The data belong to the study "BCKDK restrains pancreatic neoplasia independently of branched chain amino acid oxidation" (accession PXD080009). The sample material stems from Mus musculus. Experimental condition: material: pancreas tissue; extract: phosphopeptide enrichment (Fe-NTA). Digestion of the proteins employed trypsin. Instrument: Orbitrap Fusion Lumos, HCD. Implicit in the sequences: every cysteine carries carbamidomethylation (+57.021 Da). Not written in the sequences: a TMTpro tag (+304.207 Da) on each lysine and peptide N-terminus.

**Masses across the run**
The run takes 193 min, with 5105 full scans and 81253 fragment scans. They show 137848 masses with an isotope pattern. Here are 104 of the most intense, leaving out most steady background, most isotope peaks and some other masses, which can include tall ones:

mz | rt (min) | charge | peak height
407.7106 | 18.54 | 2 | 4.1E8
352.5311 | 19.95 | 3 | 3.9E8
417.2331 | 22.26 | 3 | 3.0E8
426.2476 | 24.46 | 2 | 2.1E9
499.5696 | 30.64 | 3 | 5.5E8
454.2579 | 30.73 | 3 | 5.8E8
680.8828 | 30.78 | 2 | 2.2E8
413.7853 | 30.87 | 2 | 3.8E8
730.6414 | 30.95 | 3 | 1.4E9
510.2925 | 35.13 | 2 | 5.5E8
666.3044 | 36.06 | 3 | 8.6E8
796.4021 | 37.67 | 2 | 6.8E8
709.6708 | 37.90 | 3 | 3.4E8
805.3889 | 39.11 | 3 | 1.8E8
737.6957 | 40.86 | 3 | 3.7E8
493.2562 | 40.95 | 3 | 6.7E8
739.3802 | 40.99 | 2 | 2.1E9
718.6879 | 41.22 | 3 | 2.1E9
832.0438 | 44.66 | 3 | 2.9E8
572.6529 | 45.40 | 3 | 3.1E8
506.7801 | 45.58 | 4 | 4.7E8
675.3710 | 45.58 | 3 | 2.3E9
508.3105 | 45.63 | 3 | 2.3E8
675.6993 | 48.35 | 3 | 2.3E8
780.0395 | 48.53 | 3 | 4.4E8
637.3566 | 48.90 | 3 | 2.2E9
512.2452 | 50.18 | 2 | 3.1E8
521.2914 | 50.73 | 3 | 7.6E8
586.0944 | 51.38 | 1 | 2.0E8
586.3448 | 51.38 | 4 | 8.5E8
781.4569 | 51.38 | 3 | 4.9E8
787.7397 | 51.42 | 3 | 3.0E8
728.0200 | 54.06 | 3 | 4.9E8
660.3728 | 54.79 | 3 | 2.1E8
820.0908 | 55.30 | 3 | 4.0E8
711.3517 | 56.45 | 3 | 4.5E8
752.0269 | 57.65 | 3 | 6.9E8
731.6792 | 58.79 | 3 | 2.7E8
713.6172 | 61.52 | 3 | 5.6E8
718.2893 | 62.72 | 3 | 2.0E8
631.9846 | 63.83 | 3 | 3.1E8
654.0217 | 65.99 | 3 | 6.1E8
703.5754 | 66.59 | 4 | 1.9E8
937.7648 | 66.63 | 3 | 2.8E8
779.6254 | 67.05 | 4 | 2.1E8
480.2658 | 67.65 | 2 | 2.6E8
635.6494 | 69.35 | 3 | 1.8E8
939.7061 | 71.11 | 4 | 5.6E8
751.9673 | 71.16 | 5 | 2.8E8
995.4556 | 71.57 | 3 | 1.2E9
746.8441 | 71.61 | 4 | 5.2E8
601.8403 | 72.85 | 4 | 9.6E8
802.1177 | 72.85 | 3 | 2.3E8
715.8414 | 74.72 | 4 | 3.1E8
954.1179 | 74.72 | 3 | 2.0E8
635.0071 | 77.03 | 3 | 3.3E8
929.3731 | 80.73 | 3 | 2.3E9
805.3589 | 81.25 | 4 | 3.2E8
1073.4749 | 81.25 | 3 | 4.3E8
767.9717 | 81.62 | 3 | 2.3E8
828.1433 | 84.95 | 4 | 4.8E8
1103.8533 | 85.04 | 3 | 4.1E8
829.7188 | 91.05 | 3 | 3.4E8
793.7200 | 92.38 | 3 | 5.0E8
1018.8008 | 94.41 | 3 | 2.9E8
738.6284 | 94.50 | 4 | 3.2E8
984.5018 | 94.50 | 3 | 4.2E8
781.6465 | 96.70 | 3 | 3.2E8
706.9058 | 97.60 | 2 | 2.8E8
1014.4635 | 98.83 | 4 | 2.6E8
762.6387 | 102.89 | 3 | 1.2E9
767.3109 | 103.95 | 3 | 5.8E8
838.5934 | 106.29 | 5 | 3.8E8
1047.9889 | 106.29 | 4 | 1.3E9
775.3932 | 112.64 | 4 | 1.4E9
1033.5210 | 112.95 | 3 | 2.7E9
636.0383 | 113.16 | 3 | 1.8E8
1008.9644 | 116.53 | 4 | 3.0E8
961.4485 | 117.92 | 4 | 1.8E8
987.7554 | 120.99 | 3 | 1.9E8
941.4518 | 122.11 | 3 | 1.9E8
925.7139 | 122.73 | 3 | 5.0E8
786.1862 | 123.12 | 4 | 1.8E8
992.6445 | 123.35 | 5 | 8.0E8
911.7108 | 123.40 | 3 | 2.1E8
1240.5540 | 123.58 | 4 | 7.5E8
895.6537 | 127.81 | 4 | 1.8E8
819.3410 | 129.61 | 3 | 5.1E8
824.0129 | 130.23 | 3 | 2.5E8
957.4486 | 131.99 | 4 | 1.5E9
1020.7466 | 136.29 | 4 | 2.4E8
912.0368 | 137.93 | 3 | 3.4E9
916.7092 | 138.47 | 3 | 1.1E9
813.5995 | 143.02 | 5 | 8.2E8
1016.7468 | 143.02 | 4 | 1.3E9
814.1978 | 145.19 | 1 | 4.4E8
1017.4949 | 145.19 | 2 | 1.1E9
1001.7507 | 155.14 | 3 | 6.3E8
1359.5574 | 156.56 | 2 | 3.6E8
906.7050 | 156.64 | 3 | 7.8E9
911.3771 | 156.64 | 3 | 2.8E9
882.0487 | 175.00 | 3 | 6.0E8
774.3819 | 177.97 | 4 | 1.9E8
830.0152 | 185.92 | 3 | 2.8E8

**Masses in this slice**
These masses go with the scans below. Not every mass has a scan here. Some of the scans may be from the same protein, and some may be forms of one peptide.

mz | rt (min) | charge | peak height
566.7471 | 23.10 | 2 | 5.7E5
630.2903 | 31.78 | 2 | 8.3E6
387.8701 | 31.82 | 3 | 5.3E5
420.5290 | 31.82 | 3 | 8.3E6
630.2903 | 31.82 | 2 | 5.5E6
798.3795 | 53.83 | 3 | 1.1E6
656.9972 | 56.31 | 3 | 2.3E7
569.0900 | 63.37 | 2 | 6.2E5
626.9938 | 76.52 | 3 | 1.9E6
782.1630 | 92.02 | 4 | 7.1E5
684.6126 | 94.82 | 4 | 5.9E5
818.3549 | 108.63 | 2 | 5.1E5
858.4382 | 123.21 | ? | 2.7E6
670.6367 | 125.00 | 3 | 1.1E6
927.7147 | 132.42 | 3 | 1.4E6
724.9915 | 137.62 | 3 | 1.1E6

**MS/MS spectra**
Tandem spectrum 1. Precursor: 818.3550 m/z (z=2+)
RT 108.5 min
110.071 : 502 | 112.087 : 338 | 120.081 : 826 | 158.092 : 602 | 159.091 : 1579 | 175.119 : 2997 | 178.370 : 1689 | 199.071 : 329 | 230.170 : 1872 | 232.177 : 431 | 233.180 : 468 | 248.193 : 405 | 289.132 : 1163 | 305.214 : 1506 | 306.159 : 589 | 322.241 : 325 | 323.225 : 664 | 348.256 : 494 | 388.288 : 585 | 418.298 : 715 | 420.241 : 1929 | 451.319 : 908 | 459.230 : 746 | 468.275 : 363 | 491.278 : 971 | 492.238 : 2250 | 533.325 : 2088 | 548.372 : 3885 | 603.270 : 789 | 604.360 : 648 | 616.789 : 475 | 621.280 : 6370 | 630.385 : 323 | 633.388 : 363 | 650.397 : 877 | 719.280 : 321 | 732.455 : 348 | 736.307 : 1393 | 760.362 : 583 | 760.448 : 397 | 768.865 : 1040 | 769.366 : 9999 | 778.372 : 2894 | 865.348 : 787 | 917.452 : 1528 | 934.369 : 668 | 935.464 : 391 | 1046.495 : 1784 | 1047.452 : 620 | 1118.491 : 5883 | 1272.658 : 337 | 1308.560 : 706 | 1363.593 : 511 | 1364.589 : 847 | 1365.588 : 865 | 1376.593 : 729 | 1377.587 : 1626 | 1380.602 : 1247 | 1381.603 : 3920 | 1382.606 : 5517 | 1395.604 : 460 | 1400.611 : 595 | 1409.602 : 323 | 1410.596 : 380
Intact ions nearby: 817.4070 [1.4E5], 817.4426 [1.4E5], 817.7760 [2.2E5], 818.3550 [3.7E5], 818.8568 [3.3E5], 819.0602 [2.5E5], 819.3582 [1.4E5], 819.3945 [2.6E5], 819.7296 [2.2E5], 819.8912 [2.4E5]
Ranked matches:
  DALS(ph)EDEWMR [high, 99%]
Protein: Secretogranin-2 (Scg2, Q03517)
Assignments: 112.09 = R-NH3 immonium, 158.09 = y1-NH3, 159.09 = W immonium, 175.12 = y1, 289.13 = y2-NH3, 305.21 = cleaved tag, 306.16 = y2, 420.24 = b1, 491.28 = b2, 492.24 = y3, 603.27 = y4-H2O, 604.36 = b3, 621.28 = y4, 719.28 = y5-NH3, 736.31 = y5, 769.37 = precursor-H3PO4 2+, 865.35 = y6, 917.45 = b6-H3PO4, 934.37 = y7-H3PO4, 1046.50 = b7-H3PO4, 1047.45 = y8-H3PO4, 1118.49 = y9-H3PO4

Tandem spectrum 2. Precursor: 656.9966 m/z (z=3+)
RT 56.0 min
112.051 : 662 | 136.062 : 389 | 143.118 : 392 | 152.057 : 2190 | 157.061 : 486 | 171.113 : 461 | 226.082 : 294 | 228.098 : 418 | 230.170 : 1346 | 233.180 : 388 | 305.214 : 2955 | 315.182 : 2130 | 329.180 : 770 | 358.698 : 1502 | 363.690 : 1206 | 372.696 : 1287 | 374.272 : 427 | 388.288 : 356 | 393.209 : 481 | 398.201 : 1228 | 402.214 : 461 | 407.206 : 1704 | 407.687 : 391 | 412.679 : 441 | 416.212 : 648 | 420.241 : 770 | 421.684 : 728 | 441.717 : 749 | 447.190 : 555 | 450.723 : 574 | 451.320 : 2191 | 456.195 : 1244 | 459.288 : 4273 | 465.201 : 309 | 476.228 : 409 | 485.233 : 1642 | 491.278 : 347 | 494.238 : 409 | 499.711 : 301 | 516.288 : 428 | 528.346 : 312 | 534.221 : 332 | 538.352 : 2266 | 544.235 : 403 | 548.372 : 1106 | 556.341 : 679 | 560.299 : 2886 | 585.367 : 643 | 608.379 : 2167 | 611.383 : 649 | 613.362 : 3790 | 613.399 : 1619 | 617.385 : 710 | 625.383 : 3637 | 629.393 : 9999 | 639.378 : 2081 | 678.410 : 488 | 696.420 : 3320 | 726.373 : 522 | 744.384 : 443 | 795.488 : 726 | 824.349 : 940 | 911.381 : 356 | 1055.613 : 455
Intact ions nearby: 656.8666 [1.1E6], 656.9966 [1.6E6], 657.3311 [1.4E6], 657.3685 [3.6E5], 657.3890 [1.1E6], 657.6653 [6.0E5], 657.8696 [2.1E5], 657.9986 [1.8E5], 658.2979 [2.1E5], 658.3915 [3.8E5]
Ranked matches:
  DAS(ph)PSSSSAVASSK [high, 99%]
Protein: Periphilin-1 (Pphln1, Q8K2H1)
Assignments: 305.21 = cleaved tag, 329.18 = internal SAVA, 420.24 = b1, 451.32 = y1, 491.28 = b2, 538.35 = y2, 560.30 = b3-H3PO4, 625.38 = y3, 678.41 = y4-H2O, 696.42 = y4, 744.38 = b5-H3PO4, 795.49 = y5, 824.35 = b5-H2O, 911.38 = b6-H2O

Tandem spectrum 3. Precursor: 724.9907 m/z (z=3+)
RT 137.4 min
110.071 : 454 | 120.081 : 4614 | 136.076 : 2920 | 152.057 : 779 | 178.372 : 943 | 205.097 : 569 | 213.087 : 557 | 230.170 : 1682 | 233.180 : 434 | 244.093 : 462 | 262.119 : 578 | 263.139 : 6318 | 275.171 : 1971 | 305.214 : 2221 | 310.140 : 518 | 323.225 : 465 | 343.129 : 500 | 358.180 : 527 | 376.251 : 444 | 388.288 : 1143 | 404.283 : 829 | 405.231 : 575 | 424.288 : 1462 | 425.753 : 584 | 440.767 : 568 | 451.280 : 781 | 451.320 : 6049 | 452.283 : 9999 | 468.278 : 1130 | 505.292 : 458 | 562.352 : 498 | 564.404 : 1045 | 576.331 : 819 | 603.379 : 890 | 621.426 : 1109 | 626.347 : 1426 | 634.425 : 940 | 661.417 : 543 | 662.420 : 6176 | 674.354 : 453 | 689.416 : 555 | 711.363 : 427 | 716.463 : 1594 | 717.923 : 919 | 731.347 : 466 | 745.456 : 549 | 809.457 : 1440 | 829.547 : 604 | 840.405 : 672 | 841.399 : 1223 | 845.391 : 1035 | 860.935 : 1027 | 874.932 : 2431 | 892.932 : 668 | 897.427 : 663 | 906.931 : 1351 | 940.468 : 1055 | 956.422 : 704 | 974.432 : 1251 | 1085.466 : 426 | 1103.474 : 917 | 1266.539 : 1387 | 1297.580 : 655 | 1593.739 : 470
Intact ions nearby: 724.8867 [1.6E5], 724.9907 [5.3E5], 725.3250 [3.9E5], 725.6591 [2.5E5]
Ranked matches:
  FPLM(ox)YEENS(ph)RENPF [low, 55%]
Protein: Secretogranin-2 (Scg2, Q03517), if the peptide is right
Assignments: 120.08 = F immonium, 136.08 = Y immonium, 244.09 = internal EN, 263.14 = y2, 305.21 = cleaved tag, 358.18 = internal PLM(ox), 424.29 = a1, 452.28 = b1, 634.43 = a3, 662.42 = b3, 731.35 = y6-H3PO4, 745.46 = b4-CH4SO, 809.46 = b4, 845.39 = y7-H3PO4, 906.93 = b12-H3PO4 2+, 974.43 = y8-H3PO4, 1103.47 = y9-H3PO4, 1266.54 = y10-H3PO4

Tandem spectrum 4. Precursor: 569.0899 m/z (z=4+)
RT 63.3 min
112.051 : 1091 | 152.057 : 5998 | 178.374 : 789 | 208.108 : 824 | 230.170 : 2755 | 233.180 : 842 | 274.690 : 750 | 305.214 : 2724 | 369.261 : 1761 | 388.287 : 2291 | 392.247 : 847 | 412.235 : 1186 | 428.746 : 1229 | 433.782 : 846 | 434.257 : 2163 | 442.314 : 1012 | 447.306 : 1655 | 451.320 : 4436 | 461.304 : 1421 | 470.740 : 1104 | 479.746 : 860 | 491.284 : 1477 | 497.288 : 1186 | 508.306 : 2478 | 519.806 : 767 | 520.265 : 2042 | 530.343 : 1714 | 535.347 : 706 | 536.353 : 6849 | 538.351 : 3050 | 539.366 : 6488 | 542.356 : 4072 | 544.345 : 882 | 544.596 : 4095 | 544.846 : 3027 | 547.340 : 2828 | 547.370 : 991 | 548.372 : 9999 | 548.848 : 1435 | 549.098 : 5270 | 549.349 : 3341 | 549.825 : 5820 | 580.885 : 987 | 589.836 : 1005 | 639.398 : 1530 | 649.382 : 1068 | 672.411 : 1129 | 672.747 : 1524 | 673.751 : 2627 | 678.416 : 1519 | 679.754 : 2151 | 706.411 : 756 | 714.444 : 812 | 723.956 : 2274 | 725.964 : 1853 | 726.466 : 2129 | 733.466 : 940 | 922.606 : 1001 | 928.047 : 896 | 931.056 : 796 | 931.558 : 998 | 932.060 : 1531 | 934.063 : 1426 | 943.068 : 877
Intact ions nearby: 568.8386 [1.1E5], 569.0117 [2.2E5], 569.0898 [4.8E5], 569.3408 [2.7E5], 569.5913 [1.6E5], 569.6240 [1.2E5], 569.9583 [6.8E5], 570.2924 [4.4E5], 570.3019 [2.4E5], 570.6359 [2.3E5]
Ranked matches:
  KYDT(ph)PKPK [high, 98%]
Protein: Translocon-associated protein subunit beta (Ssr2, Q9CPW5)
Assignments: 274.69 = y2 2+, 305.21 = cleaved tag, 369.26 = b1 2+, 451.32 = y1, 508.31 = b3 2+, 539.37 = y4 2+, 544.60 = precursor-H3PO4 4+, 544.85 = precursor-H3PO4 4+ 13C, 548.37 = y2, 549.83 = b4-H3PO4 2+, 580.89 = y5-H3PO4 2+

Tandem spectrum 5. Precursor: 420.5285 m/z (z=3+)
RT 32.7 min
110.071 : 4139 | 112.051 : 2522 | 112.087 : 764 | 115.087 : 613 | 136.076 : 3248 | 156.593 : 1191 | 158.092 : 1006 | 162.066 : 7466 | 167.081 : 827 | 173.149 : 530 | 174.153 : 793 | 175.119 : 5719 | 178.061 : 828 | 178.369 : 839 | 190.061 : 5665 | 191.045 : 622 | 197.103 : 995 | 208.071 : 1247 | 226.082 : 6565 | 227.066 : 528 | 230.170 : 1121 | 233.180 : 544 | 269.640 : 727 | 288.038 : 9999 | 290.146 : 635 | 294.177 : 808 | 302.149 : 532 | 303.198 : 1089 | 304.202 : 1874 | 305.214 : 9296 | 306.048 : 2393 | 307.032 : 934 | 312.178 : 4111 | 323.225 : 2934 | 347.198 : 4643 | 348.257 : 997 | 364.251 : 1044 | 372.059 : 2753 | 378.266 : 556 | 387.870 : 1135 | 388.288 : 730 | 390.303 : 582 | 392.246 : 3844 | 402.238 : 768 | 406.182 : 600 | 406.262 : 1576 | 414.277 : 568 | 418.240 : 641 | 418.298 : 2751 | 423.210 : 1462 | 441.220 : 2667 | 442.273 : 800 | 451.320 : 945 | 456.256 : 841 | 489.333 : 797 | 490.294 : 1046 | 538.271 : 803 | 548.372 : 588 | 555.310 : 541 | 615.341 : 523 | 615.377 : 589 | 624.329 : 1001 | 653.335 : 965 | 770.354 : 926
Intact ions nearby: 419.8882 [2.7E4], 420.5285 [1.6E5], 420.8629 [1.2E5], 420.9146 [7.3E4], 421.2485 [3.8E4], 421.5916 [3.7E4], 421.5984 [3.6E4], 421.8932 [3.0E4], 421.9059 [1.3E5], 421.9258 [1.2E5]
Ranked matches:
  SYS(ph)PEHR [high, 99%]
Protein: Elongin-A (Eloa, Q8CB77)
Assignments: 110.07 = H immonium, 112.09 = R-NH3 immonium, 136.08 = Y immonium, 156.59 = y2 2+, 158.09 = y1-NH3, 175.12 = y1, 269.64 = y4 2+, 305.21 = cleaved tag, 312.18 = y2, 364.25 = a1, 387.87 = precursor-H3PO4 3+, 392.25 = b1, 423.21 = y3-H2O, 441.22 = y3, 538.27 = y4, 555.31 = b2, 624.33 = b3-H3PO4, 770.35 = y6-H3PO4

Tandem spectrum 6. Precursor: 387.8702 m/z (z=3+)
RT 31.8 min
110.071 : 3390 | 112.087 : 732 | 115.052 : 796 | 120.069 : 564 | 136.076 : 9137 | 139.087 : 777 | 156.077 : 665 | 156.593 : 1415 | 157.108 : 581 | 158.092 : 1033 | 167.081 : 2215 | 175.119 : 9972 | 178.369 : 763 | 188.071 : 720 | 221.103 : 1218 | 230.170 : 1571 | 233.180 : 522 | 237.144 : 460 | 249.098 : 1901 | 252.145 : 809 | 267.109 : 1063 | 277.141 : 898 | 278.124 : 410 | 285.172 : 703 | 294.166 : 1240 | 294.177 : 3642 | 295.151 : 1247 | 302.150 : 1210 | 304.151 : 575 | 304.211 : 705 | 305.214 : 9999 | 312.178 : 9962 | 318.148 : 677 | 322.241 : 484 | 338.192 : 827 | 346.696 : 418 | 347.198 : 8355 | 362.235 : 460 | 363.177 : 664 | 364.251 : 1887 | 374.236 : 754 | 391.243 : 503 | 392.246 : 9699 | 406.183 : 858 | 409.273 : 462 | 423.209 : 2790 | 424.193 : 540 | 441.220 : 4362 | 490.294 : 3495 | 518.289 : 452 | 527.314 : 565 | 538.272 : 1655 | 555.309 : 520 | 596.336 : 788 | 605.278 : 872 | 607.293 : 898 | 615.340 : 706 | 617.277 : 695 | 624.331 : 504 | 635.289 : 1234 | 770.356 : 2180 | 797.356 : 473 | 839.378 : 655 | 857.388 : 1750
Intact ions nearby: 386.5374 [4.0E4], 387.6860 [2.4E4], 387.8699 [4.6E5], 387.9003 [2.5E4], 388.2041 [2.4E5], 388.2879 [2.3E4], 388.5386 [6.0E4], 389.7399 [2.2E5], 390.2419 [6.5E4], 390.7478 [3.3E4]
Against scan 5, the neutral mass is about 97.97 Da lighter. Recurring here: scan 5's b1, b2, y1, y2, y2 2+, y3 and y4.
Ranked matches:
  SYS(-h2o)PEHR [fairly high, 90%]
Protein: Elongin-A (Eloa, Q8CB77)
Assignments: 110.07 = H immonium, 112.09 = R-NH3 immonium, 136.08 = Y immonium, 139.09 = internal S(-h2o)P-CO, 156.59 = y2 2+, 157.11 = y1-H2O, 158.09 = y1-NH3, 167.08 = internal S(-h2o)P, 175.12 = y1, 249.10 = internal EH-H2O, 267.11 = internal EH, 294.17 = y2-H2O, 295.15 = y2-NH3, 304.15 = y5 2+, 305.21 = cleaved tag, 312.18 = y2, 364.25 = a1, 392.25 = b1, 423.21 = y3-H2O, 424.19 = y3-NH3, 441.22 = y3, 527.31 = a2, 538.27 = y4, 555.31 = b2, 596.34 = a3, 607.29 = y5, 624.33 = b3, 770.36 = y6

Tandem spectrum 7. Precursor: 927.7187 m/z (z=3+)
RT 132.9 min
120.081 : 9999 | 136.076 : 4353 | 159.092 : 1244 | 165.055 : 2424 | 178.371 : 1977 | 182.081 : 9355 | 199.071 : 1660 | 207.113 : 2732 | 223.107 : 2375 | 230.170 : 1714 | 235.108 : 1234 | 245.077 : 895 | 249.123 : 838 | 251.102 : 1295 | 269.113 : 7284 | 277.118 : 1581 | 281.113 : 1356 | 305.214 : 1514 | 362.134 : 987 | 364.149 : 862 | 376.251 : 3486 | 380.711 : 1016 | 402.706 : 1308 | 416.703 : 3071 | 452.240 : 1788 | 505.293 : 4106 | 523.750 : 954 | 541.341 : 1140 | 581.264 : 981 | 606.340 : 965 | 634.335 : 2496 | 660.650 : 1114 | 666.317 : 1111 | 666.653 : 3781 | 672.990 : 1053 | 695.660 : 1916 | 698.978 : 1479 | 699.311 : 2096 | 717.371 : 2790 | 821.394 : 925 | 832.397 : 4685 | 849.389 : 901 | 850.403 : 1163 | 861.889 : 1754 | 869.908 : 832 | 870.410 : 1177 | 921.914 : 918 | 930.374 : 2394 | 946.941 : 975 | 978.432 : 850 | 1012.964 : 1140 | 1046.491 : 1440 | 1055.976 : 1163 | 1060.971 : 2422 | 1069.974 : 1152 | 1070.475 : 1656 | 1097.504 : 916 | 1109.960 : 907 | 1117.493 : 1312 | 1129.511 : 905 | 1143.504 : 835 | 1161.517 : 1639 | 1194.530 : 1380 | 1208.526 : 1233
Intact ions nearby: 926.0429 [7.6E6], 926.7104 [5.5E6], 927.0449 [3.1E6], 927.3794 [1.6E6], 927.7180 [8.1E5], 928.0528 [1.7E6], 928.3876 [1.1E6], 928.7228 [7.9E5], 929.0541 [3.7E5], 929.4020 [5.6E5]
Ranked matches:
  AEET(ph)DVDDEFERPTMSFESY [high, 99%]
Protein: Elongin-A (Eloa, Q8CB77)
Assignments: 120.08 = F immonium, 136.08 = Y immonium, 182.08 = y1, 207.11 = internal SF-CO, 235.11 = internal SF, 245.08 = internal DE, 249.12 = internal EF-CO, 251.10 = y2-H2O, 269.11 = y2, 277.12 = internal EF, 305.21 = cleaved tag, 364.15 = internal SFE, 376.25 = b1, 505.29 = b2, 606.34 = a3, 634.34 = b3, 717.37 = b4-H3PO4, 832.40 = b5-H3PO4, 861.89 = b12-H3PO4 2+, 930.37 = b5, 1046.49 = b7-H3PO4, 1069.97 = b16-H3PO4 2+, 1070.48 = b16-H3PO4 2+ 13C, 1109.96 = b16-H2O 2+, 1117.49 = y9, 1143.50 = b17-H3PO4 2+, 1161.52 = b8-H3PO4

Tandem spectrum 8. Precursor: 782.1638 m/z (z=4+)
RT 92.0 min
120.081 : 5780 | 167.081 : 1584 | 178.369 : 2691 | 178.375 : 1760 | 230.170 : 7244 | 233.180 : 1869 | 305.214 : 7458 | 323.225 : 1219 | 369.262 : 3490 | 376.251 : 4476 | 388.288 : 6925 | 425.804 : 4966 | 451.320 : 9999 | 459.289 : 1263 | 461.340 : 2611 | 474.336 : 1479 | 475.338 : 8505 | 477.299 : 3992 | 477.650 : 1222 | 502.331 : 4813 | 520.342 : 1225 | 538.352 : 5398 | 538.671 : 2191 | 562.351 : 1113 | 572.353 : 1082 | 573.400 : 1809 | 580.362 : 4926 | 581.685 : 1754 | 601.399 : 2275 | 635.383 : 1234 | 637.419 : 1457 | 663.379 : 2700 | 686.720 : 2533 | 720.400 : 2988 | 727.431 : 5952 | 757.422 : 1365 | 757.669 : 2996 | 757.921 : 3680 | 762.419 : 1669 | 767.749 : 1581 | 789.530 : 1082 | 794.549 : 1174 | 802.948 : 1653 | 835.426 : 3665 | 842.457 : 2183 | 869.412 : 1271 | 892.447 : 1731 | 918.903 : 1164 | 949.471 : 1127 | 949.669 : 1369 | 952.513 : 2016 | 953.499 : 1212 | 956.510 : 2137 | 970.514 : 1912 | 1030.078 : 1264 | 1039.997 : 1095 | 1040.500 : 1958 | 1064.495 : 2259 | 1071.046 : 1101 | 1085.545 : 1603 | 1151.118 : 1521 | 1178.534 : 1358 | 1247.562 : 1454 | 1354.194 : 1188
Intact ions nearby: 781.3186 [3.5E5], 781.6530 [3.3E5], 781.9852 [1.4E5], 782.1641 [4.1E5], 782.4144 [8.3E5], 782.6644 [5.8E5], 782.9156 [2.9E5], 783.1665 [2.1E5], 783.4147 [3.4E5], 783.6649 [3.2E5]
Ranked matches:
  KLVPVERNS(ph)EAEDQDFEK [high, 99%]
Protein: Elongin-A (Eloa, Q8CB77)
Assignments: 120.08 = F immonium, 305.21 = cleaved tag, 369.26 = b1 2+, 425.80 = b2 2+, 451.32 = y1, 475.34 = b3 2+, 477.65 = b7 3+, 562.35 = y2-H2O, 573.40 = b5 2+, 580.36 = y2, 727.43 = y3, 757.67 = precursor-H3PO4 4+, 757.92 = precursor-H3PO4 4+ 13C, 842.46 = y4, 892.45 = b17 3+, 949.67 = b3, 952.51 = y5-H2O, 953.50 = y5-NH3, 970.51 = y5, 1040.00 = y15-H3PO4 2+, 1040.50 = y15-H3PO4 2+ 13C, 1085.55 = y6, 1151.12 = b15-H3PO4 2+

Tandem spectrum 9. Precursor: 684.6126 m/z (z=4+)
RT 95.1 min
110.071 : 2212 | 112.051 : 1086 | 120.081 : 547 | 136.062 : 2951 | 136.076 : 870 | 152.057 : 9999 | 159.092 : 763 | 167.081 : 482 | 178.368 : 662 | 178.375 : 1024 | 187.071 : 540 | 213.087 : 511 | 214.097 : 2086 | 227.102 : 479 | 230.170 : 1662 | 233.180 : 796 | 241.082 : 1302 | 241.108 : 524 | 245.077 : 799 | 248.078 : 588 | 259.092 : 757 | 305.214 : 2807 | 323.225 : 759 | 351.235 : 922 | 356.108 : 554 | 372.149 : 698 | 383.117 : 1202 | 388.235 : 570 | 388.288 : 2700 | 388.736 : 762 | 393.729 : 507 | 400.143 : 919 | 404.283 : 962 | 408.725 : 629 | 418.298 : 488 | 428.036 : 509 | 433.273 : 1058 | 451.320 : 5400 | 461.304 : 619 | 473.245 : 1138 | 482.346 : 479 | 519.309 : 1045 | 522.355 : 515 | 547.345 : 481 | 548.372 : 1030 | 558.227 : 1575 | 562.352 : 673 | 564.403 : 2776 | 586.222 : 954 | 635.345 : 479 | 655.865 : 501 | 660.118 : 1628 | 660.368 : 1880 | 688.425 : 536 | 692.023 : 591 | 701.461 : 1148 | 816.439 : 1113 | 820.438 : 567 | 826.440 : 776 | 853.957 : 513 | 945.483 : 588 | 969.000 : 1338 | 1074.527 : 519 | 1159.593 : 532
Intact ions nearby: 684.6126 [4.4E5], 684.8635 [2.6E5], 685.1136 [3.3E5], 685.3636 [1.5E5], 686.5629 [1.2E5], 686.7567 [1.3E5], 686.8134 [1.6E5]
Ranked matches:
  VDLS(ph)DEEAKETEHLK [high, 99%]
Protein: DNA polymerase delta subunit 3 (Pold3, Q9EQ28)
Assignments: 110.07 = H immonium, 305.21 = cleaved tag, 351.24 = y3 2+, 404.28 = b1, 451.32 = y1, 519.31 = b2, 564.40 = y2, 660.12 = precursor-H3PO4 4+, 660.37 = precursor-H3PO4 4+ 13C, 701.46 = y3, 816.44 = b5-H3PO4, 853.96 = b10-H3PO4 2+, 945.48 = b6-H3PO4, 969.00 = b12-H3PO4 2+, 1074.53 = b7-H3PO4

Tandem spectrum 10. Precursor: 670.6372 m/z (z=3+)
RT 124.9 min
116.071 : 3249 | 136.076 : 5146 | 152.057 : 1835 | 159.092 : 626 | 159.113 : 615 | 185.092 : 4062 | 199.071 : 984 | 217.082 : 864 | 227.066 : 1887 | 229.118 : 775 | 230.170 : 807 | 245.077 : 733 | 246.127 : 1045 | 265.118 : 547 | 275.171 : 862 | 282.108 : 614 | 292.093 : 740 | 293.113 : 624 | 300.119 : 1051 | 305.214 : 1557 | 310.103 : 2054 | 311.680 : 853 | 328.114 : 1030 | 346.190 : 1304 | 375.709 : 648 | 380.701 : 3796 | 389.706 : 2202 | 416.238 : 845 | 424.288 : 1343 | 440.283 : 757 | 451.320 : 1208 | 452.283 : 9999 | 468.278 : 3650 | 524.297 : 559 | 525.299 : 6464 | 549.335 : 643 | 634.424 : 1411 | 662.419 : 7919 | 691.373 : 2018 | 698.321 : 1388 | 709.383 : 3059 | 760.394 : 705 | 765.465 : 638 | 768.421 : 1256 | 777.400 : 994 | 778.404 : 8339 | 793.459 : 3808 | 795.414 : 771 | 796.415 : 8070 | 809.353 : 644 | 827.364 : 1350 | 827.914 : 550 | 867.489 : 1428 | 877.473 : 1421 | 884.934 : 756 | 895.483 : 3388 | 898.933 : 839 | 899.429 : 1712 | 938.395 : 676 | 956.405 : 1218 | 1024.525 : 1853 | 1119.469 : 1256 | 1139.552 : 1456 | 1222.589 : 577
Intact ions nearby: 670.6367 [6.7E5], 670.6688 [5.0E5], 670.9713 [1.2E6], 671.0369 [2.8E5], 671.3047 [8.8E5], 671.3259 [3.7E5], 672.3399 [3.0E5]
Ranked matches:
  FPLMYEENS(ph)RENP [high, 99%]
Protein: Secretogranin-2 (Scg2, Q03517)
Assignments: 116.07 = y1, 136.08 = Y immonium, 305.21 = cleaved tag, 424.29 = a1, 452.28 = b1, 549.34 = b2, 634.42 = a3, 662.42 = b3, 698.32 = y6-H3PO4, 765.47 = a4, 793.46 = b4, 827.36 = y7-H3PO4, 898.93 = b12-H3PO4 2+, 899.43 = b12-H3PO4 2+ 13C, 956.41 = y8-H3PO4, 1119.47 = y9-H3PO4

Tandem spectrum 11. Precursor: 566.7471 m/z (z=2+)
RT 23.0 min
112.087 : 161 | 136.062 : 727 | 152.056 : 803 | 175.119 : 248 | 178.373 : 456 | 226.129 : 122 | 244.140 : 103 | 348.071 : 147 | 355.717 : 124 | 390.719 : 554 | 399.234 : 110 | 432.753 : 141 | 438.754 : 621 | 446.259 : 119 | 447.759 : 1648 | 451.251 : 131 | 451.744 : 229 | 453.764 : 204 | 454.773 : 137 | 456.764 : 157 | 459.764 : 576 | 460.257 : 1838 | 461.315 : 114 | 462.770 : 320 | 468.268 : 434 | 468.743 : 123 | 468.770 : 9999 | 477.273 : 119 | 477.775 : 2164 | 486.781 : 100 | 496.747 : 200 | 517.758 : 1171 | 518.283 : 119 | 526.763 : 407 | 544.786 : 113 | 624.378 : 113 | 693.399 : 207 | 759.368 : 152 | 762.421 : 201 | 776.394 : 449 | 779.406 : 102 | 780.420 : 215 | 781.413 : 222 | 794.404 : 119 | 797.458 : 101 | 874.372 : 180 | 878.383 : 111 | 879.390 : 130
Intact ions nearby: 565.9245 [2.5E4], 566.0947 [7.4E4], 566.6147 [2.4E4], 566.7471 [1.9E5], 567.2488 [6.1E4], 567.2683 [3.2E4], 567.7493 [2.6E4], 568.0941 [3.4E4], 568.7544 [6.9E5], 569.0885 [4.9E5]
Ranked matches: no confident match

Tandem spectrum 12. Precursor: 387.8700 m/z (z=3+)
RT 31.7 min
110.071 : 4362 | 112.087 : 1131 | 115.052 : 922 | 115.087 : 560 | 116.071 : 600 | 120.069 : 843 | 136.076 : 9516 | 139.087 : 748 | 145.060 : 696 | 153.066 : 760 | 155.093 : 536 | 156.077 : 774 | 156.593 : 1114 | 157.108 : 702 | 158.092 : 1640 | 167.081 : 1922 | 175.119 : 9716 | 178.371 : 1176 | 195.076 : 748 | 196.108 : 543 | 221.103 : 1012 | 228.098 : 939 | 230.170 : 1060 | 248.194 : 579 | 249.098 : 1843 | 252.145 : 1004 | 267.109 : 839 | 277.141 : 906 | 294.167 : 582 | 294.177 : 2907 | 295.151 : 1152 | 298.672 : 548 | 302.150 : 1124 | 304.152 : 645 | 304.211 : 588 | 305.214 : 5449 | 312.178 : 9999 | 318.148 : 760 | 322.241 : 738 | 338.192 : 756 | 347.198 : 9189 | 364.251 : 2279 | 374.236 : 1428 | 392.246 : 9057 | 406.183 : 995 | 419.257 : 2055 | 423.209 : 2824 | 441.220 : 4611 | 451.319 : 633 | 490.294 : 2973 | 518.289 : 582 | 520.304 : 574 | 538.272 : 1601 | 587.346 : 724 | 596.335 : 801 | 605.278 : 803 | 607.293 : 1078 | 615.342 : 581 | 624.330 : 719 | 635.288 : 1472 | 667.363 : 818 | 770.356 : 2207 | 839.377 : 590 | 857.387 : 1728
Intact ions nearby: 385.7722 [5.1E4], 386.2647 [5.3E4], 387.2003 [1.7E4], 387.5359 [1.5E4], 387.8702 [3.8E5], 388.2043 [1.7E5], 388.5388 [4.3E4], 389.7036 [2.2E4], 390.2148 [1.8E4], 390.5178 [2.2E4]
Same precursor as scan 6 and at about the same time. Recurring here: scan 6's y1, y2, y2 2+, y3, y4, y5, y5 2+ and y6.
Ranked matches:
  SYS(-h2o)PEHR [fairly high, 90%]
Protein: Elongin-A (Eloa, Q8CB77)
Assignments: 110.07 = H immonium, 112.09 = R-NH3 immonium, 136.08 = Y immonium, 139.09 = internal S(-h2o)P-CO, 156.59 = y2 2+, 157.11 = y1-H2O, 158.09 = y1-NH3, 167.08 = internal S(-h2o)P, 175.12 = y1, 249.10 = internal EH-H2O, 267.11 = internal EH, 294.17 = y2-H2O, 295.15 = y2-NH3, 304.15 = y5 2+, 305.21 = cleaved tag, 312.18 = y2, 364.25 = a1, 392.25 = b1, 423.21 = y3-H2O, 441.22 = y3, 538.27 = y4, 596.34 = a3, 607.29 = y5, 624.33 = b3, 770.36 = y6

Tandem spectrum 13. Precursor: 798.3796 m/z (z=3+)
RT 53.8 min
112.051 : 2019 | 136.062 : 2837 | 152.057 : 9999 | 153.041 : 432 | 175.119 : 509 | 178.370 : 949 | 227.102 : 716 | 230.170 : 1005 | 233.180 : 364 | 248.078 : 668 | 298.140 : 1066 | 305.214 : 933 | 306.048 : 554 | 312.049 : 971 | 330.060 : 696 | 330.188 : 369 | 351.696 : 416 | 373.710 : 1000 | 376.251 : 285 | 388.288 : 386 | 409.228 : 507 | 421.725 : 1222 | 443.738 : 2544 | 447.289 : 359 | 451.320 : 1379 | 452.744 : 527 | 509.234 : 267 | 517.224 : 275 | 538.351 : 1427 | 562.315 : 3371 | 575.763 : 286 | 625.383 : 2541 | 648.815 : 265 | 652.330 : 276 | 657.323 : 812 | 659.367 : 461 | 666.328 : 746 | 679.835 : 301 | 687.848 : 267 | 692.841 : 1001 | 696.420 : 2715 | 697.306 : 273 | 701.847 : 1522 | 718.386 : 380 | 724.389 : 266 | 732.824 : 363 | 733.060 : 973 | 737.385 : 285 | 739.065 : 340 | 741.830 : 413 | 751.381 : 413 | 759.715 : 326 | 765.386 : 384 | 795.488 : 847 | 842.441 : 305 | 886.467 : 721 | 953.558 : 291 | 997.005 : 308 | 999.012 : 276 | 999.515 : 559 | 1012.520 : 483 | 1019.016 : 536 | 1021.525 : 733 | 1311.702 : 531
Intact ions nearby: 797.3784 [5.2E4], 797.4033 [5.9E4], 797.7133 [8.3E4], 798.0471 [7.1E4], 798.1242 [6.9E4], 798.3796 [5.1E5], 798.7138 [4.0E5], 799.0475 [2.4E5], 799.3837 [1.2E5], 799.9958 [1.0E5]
Ranked matches:
  TS(ph)RDAS(ph)PSSSSAVASSK [very low, 15%]
  TS(ph)RDASPSSS(ph)SAVASSK [very low, 15%]
  TS(ph)RDASPSS(ph)SSAVASSK [very low, 10%]
  T(ph)SRDAS(ph)PSSSSAVASSK [very low, 10%]
Positional isomers that this scan does not fully resolve.
Protein: Periphilin-1 (Pphln1, Q8K2H1), if the peptide is right
Assignments for the first candidate: 305.21 = cleaved tag, 373.71 = b4-H3PO4 2+, 409.23 = b5-H3PO4 2+, 451.32 = y1, 538.35 = y2, 625.38 = y3, 696.42 = y4, 795.49 = y5, 953.56 = y7, 1311.70 = y11

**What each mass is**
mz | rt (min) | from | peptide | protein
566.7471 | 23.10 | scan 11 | unlabelled | -
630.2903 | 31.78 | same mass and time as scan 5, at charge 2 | SYS(ph)PEHR | Eloa
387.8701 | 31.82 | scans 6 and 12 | SYS(-h2o)PEHR | Eloa
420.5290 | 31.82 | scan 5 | SYS(ph)PEHR | Eloa
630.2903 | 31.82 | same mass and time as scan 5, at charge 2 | SYS(ph)PEHR | Eloa
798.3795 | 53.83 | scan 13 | TS(ph)RDAS(ph)PSSSSAVASSK (only a guess) | Pphln1, if the peptide is right
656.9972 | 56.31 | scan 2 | DAS(ph)PSSSSAVASSK | Pphln1
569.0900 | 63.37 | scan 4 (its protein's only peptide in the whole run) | KYDT(ph)PKPK | Ssr2 (rests on one peptide)
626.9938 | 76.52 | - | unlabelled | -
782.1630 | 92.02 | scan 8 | KLVPVERNS(ph)EAEDQDFEK | Eloa
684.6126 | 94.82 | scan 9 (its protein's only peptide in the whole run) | VDLS(ph)DEEAKETEHLK | Pold3 (rests on one peptide)
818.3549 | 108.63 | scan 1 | DALS(ph)EDEWMR | Scg2
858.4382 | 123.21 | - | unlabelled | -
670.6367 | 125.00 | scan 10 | FPLMYEENS(ph)RENP | Scg2
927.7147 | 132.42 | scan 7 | AEET(ph)DVDDEFERPTMSFESY | Eloa
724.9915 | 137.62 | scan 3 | FPLM(ox)YEENS(ph)RENPF (uncertain) | Scg2, if the peptide is right

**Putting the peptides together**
- Scans 1 and 10: 2 peptides of Secretogranin-2 (Scg2, Q03517). These scans cover residues 105-114 and 168-180 of its 617 residues. Scan 3 may belong here too.
- Scans 5, 6, 7, 8 and 12: 3 peptides of Elongin-A (Eloa, Q8CB77). These scans cover residues 74-91, 123-129 and 387-406 of its 773 residues.